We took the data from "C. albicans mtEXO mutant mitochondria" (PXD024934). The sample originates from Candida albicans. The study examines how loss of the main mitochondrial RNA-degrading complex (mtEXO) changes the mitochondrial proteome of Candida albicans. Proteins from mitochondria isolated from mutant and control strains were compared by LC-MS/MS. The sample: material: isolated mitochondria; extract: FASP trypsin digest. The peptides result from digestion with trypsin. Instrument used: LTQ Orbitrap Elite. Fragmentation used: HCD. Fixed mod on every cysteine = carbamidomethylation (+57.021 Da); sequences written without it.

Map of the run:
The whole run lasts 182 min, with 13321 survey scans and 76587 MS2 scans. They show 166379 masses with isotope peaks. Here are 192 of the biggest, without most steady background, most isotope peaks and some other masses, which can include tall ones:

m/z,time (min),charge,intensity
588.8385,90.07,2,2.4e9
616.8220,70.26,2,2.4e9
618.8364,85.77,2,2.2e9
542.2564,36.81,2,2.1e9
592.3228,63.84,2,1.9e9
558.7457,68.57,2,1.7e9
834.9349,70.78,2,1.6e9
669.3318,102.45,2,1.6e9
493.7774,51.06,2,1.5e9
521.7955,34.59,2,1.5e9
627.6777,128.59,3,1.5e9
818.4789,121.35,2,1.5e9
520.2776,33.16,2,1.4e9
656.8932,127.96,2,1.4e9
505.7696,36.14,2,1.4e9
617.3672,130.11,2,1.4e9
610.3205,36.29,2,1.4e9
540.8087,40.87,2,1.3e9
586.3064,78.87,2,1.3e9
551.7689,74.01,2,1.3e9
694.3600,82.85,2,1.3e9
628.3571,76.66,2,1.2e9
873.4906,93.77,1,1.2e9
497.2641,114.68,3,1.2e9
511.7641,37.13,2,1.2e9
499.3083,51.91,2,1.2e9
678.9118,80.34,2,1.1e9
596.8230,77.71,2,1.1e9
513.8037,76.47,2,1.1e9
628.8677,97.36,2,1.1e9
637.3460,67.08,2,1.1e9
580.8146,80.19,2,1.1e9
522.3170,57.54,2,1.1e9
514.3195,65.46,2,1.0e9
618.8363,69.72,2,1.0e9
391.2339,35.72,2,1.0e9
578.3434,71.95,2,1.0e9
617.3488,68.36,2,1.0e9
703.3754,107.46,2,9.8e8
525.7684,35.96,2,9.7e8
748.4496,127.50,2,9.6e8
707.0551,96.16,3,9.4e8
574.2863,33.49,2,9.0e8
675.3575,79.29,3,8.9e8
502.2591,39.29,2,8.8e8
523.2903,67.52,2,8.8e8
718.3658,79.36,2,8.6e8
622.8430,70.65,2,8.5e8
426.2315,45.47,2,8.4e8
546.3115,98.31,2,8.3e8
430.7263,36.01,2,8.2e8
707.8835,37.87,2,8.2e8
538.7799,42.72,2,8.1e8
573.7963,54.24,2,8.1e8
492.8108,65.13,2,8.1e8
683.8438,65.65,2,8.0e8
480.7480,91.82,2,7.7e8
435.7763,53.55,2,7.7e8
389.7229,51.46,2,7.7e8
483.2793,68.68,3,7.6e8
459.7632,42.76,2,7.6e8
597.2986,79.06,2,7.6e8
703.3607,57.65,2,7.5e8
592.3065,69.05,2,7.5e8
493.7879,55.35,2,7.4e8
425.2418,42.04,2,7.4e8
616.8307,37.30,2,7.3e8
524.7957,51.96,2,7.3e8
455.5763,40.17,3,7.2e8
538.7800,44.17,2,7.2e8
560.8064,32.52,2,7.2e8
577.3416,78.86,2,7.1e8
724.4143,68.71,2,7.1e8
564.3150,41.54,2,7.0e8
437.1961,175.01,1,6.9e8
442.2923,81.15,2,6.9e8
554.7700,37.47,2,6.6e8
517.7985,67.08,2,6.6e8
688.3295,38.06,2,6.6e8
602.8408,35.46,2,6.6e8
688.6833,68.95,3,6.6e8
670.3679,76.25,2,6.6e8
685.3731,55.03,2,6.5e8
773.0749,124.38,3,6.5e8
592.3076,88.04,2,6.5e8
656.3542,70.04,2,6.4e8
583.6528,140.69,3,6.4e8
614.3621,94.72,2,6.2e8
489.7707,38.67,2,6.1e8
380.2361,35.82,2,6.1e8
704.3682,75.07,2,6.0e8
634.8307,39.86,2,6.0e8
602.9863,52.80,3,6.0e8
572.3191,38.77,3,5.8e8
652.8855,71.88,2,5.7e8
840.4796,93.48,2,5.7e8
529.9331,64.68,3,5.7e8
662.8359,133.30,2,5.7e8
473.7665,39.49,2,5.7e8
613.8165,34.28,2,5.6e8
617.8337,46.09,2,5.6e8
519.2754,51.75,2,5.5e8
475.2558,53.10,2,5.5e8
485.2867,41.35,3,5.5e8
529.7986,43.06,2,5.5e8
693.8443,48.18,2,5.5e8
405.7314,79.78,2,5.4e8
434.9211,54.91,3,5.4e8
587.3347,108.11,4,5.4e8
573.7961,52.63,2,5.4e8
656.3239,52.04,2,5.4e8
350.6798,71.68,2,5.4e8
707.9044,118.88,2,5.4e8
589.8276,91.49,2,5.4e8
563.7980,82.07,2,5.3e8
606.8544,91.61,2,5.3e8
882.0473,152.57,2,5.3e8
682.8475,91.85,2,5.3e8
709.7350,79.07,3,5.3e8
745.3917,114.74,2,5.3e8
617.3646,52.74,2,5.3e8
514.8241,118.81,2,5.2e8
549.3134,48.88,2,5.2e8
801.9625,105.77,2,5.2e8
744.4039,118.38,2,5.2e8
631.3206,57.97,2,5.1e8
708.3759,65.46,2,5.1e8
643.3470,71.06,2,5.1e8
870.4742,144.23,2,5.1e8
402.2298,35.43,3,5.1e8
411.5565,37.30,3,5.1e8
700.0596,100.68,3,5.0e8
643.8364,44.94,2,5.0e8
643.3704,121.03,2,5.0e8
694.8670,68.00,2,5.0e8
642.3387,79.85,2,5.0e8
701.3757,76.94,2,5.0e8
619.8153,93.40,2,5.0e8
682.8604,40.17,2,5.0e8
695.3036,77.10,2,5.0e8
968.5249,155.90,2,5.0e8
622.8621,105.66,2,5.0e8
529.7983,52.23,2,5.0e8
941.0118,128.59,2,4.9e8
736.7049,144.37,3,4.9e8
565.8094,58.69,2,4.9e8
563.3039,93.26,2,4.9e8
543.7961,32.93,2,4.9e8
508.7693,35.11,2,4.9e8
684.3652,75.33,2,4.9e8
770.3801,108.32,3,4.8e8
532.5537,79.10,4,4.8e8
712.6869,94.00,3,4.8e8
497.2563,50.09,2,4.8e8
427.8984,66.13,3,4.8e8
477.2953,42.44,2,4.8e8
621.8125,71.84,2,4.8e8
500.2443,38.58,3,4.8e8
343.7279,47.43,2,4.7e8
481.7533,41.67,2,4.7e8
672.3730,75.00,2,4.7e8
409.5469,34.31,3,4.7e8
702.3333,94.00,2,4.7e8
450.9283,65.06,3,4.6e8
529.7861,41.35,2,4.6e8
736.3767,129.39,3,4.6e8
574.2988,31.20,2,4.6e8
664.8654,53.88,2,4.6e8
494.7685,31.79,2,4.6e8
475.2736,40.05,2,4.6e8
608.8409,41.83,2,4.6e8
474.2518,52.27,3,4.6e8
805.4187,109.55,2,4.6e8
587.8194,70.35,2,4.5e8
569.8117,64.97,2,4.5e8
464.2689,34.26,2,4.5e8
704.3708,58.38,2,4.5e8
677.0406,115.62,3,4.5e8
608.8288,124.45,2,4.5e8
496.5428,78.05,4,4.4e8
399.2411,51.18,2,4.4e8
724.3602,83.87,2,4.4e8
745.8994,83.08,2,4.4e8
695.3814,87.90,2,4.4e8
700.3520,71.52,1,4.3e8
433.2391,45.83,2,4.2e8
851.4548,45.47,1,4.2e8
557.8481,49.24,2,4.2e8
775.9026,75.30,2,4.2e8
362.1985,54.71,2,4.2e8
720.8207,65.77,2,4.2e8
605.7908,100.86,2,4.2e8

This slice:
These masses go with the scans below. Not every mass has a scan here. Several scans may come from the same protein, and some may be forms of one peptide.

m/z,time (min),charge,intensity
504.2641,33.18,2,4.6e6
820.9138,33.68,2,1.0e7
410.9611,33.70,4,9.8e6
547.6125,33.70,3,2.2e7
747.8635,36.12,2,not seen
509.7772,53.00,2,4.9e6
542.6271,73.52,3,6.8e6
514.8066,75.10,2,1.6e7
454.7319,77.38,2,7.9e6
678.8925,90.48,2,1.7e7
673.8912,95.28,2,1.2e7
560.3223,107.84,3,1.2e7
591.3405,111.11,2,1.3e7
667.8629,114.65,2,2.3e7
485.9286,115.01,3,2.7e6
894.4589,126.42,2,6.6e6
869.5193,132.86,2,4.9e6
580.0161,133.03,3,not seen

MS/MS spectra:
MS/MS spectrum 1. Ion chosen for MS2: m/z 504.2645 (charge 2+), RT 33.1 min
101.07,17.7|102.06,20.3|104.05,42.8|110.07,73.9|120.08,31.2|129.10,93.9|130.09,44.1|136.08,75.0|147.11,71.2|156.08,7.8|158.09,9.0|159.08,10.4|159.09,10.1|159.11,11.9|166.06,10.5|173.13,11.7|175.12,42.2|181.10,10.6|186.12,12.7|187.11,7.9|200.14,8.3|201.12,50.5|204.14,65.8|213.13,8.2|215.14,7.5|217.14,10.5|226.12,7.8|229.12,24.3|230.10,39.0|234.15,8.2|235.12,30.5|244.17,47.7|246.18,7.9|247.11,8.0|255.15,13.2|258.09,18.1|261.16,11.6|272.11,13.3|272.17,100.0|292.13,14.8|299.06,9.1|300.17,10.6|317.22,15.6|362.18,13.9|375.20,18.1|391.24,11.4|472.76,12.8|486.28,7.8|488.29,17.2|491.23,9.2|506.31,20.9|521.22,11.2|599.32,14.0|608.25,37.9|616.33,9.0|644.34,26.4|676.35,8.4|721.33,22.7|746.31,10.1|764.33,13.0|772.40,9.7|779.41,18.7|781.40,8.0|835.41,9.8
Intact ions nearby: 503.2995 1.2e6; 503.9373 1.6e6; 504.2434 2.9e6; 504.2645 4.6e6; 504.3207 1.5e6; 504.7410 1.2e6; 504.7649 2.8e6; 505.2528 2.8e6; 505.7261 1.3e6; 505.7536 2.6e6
Annotated peaks:
y1	147.11
y2	261.16
y3	375.20
y4	488.29
y6	779.41
b2	229.12
y1-H2O	129.10
y1-NH3	130.09
y5-NH3	599.32
a2	201.12
immonium Q	101.07
immonium E	102.06
immonium Y	136.08
Best hit: VEYQLNNK 99%
Source protein: Signal recognition particle receptor subunit alpha homolog (SRP101, A0A1D8PP06)

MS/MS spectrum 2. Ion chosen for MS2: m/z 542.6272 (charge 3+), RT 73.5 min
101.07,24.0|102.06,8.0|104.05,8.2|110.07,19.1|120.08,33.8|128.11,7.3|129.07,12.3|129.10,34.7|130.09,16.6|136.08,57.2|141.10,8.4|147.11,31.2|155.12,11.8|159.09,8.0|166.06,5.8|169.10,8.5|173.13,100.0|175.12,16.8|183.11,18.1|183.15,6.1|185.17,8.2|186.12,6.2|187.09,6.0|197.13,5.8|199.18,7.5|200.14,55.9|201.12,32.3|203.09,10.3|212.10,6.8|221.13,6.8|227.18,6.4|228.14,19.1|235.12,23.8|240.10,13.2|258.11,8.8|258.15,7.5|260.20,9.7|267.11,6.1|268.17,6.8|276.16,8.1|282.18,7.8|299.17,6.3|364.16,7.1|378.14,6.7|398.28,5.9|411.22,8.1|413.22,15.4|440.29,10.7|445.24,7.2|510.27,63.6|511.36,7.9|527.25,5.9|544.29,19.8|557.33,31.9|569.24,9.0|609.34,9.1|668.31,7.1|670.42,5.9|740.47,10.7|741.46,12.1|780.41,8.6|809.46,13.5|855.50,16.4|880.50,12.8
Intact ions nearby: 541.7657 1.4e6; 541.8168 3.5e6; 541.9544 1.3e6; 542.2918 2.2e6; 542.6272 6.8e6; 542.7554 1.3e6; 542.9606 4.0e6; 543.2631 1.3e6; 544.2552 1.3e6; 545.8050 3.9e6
Annotated peaks:
y1	147.11
y2	276.16
y3	413.22
y4	510.27
y5	609.34
y7	809.46
y8	880.50
b2	201.12
y1-H2O	129.10
y1-NH3	130.09
y2-H2O	258.15
b2-H2O	183.11
b5-H2O	527.25
a2	173.13
int PHE	364.16
immonium Q	101.07
immonium E	102.06
immonium H	110.07
Best hit: TVEQSSIASLVPHEK via the M+1 peak 99%
Source protein: Major facilitator superfamily (MFS) profile domain-containing protein (CAALFM_C109220WA, Q5API4)

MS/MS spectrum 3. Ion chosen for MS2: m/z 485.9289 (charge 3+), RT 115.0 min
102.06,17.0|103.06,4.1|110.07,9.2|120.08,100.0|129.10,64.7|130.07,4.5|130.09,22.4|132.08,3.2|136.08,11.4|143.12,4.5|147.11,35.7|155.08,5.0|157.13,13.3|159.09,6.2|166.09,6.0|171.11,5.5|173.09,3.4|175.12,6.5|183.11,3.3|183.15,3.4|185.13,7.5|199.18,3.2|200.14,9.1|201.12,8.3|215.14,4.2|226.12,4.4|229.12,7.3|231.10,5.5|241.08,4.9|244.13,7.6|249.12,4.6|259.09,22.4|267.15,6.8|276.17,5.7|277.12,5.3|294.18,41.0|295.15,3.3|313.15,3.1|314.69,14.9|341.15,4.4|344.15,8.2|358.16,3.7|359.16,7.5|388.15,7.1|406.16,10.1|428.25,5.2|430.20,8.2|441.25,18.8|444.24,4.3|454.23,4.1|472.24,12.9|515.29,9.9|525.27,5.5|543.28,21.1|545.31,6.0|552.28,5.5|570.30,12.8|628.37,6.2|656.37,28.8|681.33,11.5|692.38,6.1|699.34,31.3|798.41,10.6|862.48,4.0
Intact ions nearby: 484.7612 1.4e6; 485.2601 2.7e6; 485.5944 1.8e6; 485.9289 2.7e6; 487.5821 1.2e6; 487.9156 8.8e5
Annotated peaks:
y1	147.11
y2	294.18
y3	441.25
y4	570.30
y5	699.34
y6	798.41
b2	185.13
b4	428.25
b5	543.28
b6	656.37
y1-H2O	129.10
y1-NH3	130.09
y2-H2O	276.17
y4-H2O	552.28
y5-H2O	681.33
b5-H2O	525.27
a2	157.13
a5	515.29
a6	628.37
int AK	200.14
int DL-CO	201.12
int DL	229.12
int EE-CO	231.10
int EE-H2O	241.08
int KD	244.13
int EF-CO	249.12
int EE	259.09
int FF-CO	267.15
int EF	277.12
int FF	295.15
int DDL	344.15
int VEE	358.16
int KDD	359.16
int EEF-H2O	388.15
int EEF	406.16
int AKDD	430.20
int KDDL	472.24
immonium E	102.06
immonium F	120.08
Best hit: LAKDDLVEEFFK via the M+2 peak 99%
Source protein: proline--tRNA ligase (CAALFM_C703660CA, Q59R20)

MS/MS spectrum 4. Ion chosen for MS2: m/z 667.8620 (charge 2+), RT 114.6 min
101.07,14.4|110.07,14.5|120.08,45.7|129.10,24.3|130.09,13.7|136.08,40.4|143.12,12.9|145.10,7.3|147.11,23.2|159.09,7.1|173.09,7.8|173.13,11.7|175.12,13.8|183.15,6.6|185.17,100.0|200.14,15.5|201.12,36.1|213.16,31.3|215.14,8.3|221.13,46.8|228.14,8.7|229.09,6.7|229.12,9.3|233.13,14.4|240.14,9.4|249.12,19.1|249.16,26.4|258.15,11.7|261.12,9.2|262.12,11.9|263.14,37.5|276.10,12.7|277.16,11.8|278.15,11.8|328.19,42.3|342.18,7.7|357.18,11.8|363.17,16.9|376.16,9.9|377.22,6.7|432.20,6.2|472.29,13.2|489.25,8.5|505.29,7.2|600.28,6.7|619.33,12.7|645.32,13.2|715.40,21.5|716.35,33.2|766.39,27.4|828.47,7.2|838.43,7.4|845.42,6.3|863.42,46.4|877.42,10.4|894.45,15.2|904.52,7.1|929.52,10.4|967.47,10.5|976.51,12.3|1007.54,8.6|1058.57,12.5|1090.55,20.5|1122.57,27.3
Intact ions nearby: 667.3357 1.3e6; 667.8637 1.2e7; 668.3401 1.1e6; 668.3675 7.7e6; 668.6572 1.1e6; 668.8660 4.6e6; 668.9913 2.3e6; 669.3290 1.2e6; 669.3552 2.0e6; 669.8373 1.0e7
Annotated peaks:
y1	147.11
y2	278.15
y4	505.29
y5	619.33
y6	766.39
y7	894.45
y8	1007.54
y9	1122.57
b2	213.16
b3	328.19
y1-H2O	129.10
y1-NH3	130.09
y2-NH3	261.12
y7-NH3	877.42
a2	185.17
int NNL	342.18
int DLQ	357.18
int FNN	376.16
int FNNL	489.25
immonium Q	101.07
immonium F	120.08
Best hit: LVDLQFNNLMK 99%
Source protein: Signal recognition particle receptor subunit alpha homolog (SRP101, A0A1D8PP06)

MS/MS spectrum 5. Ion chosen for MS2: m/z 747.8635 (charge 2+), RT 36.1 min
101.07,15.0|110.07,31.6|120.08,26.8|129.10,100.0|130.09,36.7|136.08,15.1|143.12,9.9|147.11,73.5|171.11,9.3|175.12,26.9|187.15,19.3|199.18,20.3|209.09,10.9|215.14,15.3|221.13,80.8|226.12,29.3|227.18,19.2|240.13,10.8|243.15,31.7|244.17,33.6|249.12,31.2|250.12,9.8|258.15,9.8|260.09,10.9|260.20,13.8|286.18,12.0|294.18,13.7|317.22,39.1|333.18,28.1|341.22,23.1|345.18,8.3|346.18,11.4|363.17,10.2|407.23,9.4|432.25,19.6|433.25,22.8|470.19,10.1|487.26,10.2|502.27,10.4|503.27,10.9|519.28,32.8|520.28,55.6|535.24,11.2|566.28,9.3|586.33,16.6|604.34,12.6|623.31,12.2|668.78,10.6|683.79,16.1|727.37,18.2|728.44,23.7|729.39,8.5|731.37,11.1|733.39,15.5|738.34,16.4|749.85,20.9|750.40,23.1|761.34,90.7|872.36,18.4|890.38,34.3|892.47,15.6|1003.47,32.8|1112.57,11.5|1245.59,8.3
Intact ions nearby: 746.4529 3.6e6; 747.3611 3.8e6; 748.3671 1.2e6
Annotated peaks:
y1	147.11
y3	333.18
y5	535.24
y7	761.34
y8	890.38
y9	1003.47
y10++	566.28
y11	1245.59
y11++	623.31
b2	249.12
b3	363.17
b5	604.34
b6	733.39
y1-H2O	129.10
y1-NH3	130.09
y2-H2O	258.15
y8-H2O	872.36
b5-H2O	586.33
a2	221.13
int SDG	260.09
immonium F	120.08
Best hit: TFNKLEPESDGEK via the M+1 peak 99%
Source protein: Signal recognition particle receptor subunit alpha homolog (SRP101, A0A1D8PP06)

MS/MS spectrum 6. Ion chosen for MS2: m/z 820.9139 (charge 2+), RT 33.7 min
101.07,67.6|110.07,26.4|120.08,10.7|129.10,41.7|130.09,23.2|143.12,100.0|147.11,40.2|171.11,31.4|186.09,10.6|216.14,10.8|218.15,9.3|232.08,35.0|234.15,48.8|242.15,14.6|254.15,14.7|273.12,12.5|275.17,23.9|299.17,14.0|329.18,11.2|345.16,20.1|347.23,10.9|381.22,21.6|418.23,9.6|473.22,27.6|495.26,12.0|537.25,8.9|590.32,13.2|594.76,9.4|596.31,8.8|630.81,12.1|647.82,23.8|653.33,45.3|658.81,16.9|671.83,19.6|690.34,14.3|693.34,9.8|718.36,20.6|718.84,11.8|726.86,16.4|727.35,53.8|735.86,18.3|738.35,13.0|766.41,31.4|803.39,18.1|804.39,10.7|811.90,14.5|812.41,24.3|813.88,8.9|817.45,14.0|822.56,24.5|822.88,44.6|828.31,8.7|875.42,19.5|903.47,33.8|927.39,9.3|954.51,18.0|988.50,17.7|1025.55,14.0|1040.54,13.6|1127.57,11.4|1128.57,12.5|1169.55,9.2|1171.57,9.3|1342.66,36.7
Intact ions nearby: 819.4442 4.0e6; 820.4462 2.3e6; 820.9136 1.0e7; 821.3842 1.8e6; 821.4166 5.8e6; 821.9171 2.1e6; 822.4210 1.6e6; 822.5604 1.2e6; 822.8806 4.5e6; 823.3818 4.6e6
Annotated peaks:
y1	147.11
y2	234.15
y3	381.22
y4	495.26
y5	596.31
y6	653.33
y7	766.41
y8	903.47
y9	1040.54
y10	1127.57
y13	1342.66
y13++	671.83
y14++	735.86
b2	171.11
b3	299.17
b8	738.35
b9	875.42
b10	988.50
b13++	630.81
y1-H2O	129.10
y1-NH3	130.09
y2-H2O	216.14
y14-H2O++	726.86
y14-NH3++	727.35
b12-H2O	1128.57
a2	143.12
parent-H2O++	811.90
parent-NH3++	812.41
int QG	186.09
int IQ	242.15
int GTN	273.12
immonium Q	101.07
immonium H	110.07
immonium F	120.08
Best hit: GIQGGTSHHLGTNFSK 99%
Source protein: proline--tRNA ligase (CAALFM_C703660CA, Q59R20)

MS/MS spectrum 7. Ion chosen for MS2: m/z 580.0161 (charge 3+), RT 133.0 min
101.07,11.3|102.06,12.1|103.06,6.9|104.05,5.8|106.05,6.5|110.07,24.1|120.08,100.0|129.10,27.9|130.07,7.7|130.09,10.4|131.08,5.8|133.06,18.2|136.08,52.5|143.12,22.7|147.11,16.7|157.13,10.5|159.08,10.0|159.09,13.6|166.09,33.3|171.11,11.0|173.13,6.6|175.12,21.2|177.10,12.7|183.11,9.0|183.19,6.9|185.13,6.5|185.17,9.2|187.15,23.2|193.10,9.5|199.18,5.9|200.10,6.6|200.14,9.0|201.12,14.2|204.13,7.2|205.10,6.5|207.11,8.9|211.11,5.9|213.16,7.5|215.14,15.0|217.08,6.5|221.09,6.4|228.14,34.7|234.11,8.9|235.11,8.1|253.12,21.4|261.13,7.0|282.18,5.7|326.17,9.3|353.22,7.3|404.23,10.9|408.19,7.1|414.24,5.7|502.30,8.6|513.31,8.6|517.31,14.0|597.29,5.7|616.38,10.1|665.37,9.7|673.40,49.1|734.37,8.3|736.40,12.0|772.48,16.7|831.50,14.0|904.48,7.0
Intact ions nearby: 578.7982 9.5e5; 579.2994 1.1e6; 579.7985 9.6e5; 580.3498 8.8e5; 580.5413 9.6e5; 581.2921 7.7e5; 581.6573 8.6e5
Annotated peaks:
y1	175.12
y3	404.23
y4	517.31
y5	616.38
y6	673.40
y7	772.48
b2	215.14
b4	414.24
b5	513.31
a2	187.15
immonium Q	101.07
Best hit: TLAQVVGPSIVGVITQR 99%
Source protein: Major facilitator superfamily (MFS) profile domain-containing protein (CAALFM_C109220WA, Q5API4)

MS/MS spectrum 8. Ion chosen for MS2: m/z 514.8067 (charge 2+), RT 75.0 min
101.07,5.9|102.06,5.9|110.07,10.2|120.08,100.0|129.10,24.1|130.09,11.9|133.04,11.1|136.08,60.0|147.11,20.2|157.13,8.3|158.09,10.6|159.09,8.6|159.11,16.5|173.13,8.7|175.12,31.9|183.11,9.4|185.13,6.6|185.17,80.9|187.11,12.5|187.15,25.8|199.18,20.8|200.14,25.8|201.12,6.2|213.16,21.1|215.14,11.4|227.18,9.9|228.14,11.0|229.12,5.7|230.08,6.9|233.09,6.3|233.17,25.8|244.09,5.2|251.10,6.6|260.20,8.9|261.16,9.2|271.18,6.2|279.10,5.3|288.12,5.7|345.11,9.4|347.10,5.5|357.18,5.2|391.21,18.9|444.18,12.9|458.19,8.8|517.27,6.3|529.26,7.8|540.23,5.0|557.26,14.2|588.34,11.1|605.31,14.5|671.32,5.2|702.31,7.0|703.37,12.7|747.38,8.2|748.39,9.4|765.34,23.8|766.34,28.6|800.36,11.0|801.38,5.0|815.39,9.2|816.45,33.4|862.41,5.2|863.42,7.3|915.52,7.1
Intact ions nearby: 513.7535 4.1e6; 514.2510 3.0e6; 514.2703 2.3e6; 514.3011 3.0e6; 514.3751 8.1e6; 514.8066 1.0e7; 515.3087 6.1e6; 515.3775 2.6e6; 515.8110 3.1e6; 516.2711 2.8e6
Annotated peaks:
y1	147.11
y2	260.20
y5	588.34
y6	703.37
y7	816.45
y8	915.52
b2	213.16
y1-H2O	129.10
y1-NH3	130.09
a2	185.17
int DDN	345.11
int DDNV	444.18
int IDDN	458.19
Best hit: IVIDDNVLK 99%
Source protein: proline--tRNA ligase (CAALFM_C703660CA, Q59R20)

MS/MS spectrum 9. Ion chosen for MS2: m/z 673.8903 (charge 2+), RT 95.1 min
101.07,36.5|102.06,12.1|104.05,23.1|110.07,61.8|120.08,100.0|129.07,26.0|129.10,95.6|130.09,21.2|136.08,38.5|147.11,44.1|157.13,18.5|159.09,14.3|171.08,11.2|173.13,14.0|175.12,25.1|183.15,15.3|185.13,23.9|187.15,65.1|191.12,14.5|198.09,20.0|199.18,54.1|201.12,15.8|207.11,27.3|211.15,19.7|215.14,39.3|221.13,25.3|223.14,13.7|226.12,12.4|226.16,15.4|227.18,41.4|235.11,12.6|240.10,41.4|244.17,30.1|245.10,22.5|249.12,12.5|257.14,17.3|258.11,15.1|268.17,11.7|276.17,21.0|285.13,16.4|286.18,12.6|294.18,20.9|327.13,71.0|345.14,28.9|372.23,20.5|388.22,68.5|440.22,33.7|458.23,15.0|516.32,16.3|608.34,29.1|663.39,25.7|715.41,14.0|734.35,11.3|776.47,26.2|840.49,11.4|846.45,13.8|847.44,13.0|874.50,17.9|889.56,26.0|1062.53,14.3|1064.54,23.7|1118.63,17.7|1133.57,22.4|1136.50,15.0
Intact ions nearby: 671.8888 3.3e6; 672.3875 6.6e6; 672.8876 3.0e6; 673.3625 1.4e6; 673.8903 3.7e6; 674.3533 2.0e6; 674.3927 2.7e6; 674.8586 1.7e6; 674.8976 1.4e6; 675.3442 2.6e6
Annotated peaks:
y1	147.11
y4	388.22
y5	516.32
y6	663.39
y7	776.47
y8	889.56
b2	258.11
b3	345.14
b4	458.23
y1-H2O	129.10
y1-NH3	130.09
b2-H2O	240.10
b3-H2O	327.13
b4-H2O	440.22
a1	102.06
immonium Q	101.07
immonium F	120.08
Best hit: (ac)-SQSLIIFKPSGK 99%
Source protein: Signal recognition particle receptor subunit alpha homolog (SRP101, A0A1D8PP06)

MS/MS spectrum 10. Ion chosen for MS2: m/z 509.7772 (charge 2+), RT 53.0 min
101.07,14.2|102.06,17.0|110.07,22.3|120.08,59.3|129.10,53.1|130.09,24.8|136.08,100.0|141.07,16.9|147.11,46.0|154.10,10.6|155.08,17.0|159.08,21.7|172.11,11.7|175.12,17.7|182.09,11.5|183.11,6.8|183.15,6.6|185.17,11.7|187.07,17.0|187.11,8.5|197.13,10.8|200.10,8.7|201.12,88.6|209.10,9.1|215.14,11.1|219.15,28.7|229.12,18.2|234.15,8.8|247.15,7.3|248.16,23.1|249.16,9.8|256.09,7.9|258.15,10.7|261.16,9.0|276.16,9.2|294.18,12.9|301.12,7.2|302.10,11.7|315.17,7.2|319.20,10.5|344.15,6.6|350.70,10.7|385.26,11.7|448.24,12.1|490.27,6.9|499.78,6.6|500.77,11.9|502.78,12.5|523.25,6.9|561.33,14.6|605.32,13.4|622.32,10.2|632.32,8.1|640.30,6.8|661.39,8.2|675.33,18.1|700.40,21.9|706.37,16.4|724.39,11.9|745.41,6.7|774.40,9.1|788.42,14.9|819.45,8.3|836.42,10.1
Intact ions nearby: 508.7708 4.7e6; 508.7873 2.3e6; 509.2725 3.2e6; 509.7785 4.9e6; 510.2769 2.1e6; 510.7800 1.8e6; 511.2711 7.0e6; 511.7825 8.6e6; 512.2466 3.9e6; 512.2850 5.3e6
Annotated peaks:
y1	147.11
y2	248.16
y5	605.32
y6	706.37
y7	819.45
b2	200.10
y1-H2O	129.10
y1-NH3	130.09
b2-H2O	182.09
b6-H2O	640.30
a1	101.07
a2	172.11
parent-H2O++	500.77
immonium E	102.06
Best hit: QALTDELTK 99%
Source protein: Signal recognition particle receptor subunit alpha homolog (SRP101, A0A1D8PP06)

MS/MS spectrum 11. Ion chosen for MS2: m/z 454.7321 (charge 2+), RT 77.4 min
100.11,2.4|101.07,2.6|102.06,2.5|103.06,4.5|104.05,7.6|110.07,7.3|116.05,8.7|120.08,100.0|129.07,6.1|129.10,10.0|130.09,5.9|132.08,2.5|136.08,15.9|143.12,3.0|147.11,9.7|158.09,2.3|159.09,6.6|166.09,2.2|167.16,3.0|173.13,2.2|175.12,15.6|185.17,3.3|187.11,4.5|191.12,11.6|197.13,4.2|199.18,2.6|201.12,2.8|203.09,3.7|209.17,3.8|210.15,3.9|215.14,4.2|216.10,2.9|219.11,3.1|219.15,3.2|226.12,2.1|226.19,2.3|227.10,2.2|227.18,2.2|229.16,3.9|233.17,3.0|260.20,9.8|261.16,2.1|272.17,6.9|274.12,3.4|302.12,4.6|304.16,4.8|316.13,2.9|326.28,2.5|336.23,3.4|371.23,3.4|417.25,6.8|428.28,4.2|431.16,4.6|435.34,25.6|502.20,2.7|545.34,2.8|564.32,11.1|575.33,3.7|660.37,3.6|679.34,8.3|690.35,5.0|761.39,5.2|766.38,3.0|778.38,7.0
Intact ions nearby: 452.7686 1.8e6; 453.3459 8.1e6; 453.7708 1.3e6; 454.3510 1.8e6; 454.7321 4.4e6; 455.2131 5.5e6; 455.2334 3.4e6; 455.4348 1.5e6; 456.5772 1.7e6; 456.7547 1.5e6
Annotated peaks:
y1	147.11
y2	260.20
y4	575.33
y5	690.35
y6	761.39
b2	219.11
y1-H2O	129.10
y1-NH3	130.09
y3-H2O	371.23
b3-H2O	316.13
a2	191.12
int DWE	431.16
int ADWE	502.20
immonium E	102.06
immonium F	120.08
immonium W	159.09
Best hit: FADWELK 98%
Source protein: proline--tRNA ligase (CAALFM_C703660CA, Q59R20)

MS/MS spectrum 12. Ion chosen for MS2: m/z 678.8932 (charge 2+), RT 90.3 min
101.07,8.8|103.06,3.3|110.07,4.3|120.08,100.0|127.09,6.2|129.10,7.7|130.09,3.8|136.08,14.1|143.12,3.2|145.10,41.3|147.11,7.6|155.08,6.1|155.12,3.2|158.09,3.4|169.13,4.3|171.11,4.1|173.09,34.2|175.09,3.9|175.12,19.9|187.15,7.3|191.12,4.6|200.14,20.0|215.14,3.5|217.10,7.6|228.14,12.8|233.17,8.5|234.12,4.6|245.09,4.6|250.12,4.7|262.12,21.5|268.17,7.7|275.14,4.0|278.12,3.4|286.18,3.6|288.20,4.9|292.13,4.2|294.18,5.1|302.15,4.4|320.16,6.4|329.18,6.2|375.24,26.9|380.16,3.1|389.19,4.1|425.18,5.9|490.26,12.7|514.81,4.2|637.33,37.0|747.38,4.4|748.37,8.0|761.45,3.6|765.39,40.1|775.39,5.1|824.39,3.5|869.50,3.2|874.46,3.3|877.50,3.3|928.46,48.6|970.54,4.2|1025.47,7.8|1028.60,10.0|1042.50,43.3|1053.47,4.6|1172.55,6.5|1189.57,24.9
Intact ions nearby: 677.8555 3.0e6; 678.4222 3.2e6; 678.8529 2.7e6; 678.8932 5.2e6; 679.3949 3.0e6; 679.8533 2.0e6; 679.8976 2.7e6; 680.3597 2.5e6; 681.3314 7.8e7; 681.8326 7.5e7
Annotated peaks:
y1	147.11
y7	761.45
y10	1028.60
y10++	514.81
b2	228.14
b3	329.18
y1-H2O	129.10
y1-NH3	130.09
a2	200.14
Best hit: NITPGIATTIIDK 90%
Source protein: Signal recognition particle receptor subunit alpha homolog (SRP101, A0A1D8PP06)

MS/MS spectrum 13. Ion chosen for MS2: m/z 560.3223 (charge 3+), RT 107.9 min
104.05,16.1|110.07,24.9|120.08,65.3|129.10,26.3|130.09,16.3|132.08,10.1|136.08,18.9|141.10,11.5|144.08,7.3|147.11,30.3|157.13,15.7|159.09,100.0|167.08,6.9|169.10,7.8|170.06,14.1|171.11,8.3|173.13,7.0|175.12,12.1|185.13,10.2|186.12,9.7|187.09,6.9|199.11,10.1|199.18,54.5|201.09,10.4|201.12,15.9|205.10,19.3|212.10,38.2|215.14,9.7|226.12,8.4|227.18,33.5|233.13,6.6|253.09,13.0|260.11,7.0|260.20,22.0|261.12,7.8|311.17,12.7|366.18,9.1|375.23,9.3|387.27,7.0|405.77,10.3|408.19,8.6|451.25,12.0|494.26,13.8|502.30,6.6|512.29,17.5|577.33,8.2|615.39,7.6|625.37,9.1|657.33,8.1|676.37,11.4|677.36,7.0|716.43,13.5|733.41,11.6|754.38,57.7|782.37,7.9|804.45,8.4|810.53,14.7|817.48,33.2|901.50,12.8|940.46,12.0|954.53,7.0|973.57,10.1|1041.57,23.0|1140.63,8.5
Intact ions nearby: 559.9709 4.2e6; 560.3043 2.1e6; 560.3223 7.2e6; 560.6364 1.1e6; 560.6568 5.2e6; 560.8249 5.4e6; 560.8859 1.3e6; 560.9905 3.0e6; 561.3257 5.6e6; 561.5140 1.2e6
Annotated peaks:
y1	147.11
y2	260.20
y3	375.23
y4	512.29
y5	625.37
y8	954.53
y9	1041.57
y10	1140.63
y12++	676.37
b2	227.18
y1-H2O	129.10
y1-NH3	130.09
a2	199.18
int PNV	311.17
int LHD	366.18
immonium H	110.07
Best hit: ILTPNVSTDLLHDIK 99%
Source protein: Signal recognition particle receptor subunit alpha homolog (SRP101, A0A1D8PP06)
Likely also present: AGMVVTFAPAGVTTEVK [z=3] - b3 260.11, y5 577.33, y7 733.41, y8 804.45, y9 901.50

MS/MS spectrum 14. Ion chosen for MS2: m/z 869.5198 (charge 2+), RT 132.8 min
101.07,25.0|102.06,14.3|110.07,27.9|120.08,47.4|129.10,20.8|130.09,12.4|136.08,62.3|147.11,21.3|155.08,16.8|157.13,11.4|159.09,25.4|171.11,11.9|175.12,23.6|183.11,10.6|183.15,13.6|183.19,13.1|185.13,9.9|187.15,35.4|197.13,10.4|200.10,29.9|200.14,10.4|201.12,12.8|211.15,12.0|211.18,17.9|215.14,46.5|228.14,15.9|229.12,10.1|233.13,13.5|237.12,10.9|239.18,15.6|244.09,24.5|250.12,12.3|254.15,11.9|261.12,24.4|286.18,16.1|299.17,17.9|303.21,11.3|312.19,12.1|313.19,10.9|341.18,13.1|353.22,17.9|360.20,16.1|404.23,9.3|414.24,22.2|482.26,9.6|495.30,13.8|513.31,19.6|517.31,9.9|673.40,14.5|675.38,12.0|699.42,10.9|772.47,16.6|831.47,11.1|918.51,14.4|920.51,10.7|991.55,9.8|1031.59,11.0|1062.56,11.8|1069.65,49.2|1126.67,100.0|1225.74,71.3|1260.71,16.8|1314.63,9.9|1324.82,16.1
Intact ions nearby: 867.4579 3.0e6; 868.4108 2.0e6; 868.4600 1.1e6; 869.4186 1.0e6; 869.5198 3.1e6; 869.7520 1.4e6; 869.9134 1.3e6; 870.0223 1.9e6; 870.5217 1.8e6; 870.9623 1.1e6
Same neutral mass as scan 7, at another charge and at about the same time. The peaks in common include scan 7's b2, b4, b5, y1, y3, y4, y6 and y7.
Annotated peaks:
y1	175.12
y3	404.23
y4	517.31
y6	673.40
y7	772.47
y10	1069.65
y11	1126.67
y12	1225.74
b2	215.14
b3	286.18
b4	414.24
b5	513.31
b2-H2O	197.13
b5-H2O	495.30
a2	187.15
int VGP	254.15
int AQV	299.17
int LAQ	313.19
int VGPS	341.18
int VVGP	353.22
immonium Q	101.07
Best hit: TLAQVVGPSIVGVITQR 99%
Source protein: Major facilitator superfamily (MFS) profile domain-containing protein (CAALFM_C109220WA, Q5API4)

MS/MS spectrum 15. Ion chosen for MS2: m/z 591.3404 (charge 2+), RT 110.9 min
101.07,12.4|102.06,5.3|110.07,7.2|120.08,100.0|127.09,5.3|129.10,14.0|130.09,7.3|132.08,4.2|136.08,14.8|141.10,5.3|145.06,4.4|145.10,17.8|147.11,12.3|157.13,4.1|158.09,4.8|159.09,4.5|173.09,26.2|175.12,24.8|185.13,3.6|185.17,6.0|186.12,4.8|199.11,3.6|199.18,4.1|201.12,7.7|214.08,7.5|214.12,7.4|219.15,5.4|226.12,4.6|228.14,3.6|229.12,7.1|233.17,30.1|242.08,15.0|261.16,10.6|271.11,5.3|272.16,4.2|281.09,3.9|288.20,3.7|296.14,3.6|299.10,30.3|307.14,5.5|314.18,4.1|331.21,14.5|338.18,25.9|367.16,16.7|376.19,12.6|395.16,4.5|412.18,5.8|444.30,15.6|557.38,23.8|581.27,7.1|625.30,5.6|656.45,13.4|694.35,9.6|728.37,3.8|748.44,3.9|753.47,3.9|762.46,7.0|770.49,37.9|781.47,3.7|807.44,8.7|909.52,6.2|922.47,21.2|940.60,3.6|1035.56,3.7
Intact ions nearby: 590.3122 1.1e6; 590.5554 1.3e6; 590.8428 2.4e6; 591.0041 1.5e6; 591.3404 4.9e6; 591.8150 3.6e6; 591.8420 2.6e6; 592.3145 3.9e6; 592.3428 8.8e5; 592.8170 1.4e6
Annotated peaks:
y1	147.11
y7	762.46
y8	909.52
b2	173.09
b3	272.16
y1-H2O	129.10
y1-NH3	130.09
a2	145.10
immonium F	120.08
Best hit: TAVFGFVNVVK via the M+1 peak 50%
Source protein: Major facilitator superfamily (MFS) profile domain-containing protein (CAALFM_C109220WA, Q5API4), if the peptide is right

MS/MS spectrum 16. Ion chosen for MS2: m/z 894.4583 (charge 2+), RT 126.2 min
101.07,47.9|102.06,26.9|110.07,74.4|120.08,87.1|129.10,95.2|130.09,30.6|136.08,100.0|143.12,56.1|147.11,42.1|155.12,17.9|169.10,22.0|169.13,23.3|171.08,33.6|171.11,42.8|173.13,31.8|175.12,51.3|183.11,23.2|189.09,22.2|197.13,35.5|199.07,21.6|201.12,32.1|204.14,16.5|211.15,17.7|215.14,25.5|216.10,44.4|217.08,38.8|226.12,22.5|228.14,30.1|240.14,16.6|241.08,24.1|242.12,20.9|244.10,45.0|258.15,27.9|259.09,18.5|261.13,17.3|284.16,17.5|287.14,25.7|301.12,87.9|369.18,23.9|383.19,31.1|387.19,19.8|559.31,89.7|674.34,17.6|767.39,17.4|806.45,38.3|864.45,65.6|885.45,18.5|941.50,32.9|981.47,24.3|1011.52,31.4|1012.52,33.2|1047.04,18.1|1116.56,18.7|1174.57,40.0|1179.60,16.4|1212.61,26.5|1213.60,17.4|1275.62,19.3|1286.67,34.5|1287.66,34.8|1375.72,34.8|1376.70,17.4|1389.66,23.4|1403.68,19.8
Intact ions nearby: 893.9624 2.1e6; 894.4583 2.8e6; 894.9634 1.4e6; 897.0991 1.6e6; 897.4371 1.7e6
Annotated peaks:
y1	175.12
y6	767.39
y7	864.45
y8	1011.52
y9	1174.57
y10	1275.62
y11	1389.66
b2	171.11
a2	143.12
parent-NH3++	885.45
immonium Q	101.07
immonium F	120.08
immonium Y	136.08
y8 M+1	1012.52
Best hit: LGVQNTYFPMFVSQR via the M+1 peak 99%
Source protein: proline--tRNA ligase (CAALFM_C703660CA, Q59R20)

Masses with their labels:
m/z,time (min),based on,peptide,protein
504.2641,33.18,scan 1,VEYQLNNK,SRP101
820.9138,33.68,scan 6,GIQGGTSHHLGTNFSK,proline--tRNA ligase (Q59R20)
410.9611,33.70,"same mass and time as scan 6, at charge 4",GIQGGTSHHLGTNFSK,proline--tRNA ligase (Q59R20)
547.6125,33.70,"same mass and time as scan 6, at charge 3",GIQGGTSHHLGTNFSK,proline--tRNA ligase (Q59R20)
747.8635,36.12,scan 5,TFNKLEPESDGEK via the M+1 peak,SRP101
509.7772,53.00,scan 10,QALTDELTK,SRP101
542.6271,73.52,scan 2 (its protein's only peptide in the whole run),TVEQSSIASLVPHEK via the M+1 peak,Major facilitator superfamily (MFS) profile domain-containing protein (Q5API4) (rests on one peptide)
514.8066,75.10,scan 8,IVIDDNVLK,proline--tRNA ligase (Q59R20)
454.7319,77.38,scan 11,FADWELK,proline--tRNA ligase (Q59R20)
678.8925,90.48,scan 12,NITPGIATTIIDK,SRP101
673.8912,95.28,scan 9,(ac)-SQSLIIFKPSGK,SRP101
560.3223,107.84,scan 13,ILTPNVSTDLLHDIK,SRP101
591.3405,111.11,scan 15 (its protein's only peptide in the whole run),TAVFGFVNVVK via the M+1 peak (uncertain),"Major facilitator superfamily (MFS) profile domain-containing protein (Q5API4), if the peptide is right (rests on one peptide)"
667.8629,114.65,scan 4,LVDLQFNNLMK,SRP101
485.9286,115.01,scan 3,LAKDDLVEEFFK via the M+2 peak,proline--tRNA ligase (Q59R20)
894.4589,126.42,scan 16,LGVQNTYFPMFVSQR via the M+1 peak,proline--tRNA ligase (Q59R20)
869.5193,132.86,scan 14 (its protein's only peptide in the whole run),TLAQVVGPSIVGVITQR,Major facilitator superfamily (MFS) profile domain-containing protein (Q5API4) (rests on one peptide)
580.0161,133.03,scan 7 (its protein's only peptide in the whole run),TLAQVVGPSIVGVITQR,Major facilitator superfamily (MFS) profile domain-containing protein (Q5API4) (rests on one peptide)

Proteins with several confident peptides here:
- Scans 1, 4, 5, 9, 10, 12 and 13: 7 peptides of Signal recognition particle receptor subunit alpha homolog (SRP101, A0A1D8PP06). These scans cover residues 2-21, 89-101, 105-115, 259-271 and 289-312 of its 535 residues.
- Scans 2, 7 and 14: 2 peptides of Major facilitator superfamily (MFS) profile domain-containing protein (CAALFM_C109220WA, Q5API4). These scans cover residues 135-149 and 407-423 of its 457 residues. Scan 15 may belong here too.
- Scans 3, 6, 8, 11 and 16: 5 peptides of proline--tRNA ligase (CAALFM_C703660CA, Q59R20). These scans cover residues 70-81, 102-110, 245-259, 409-424 and 530-536 of its 691 residues.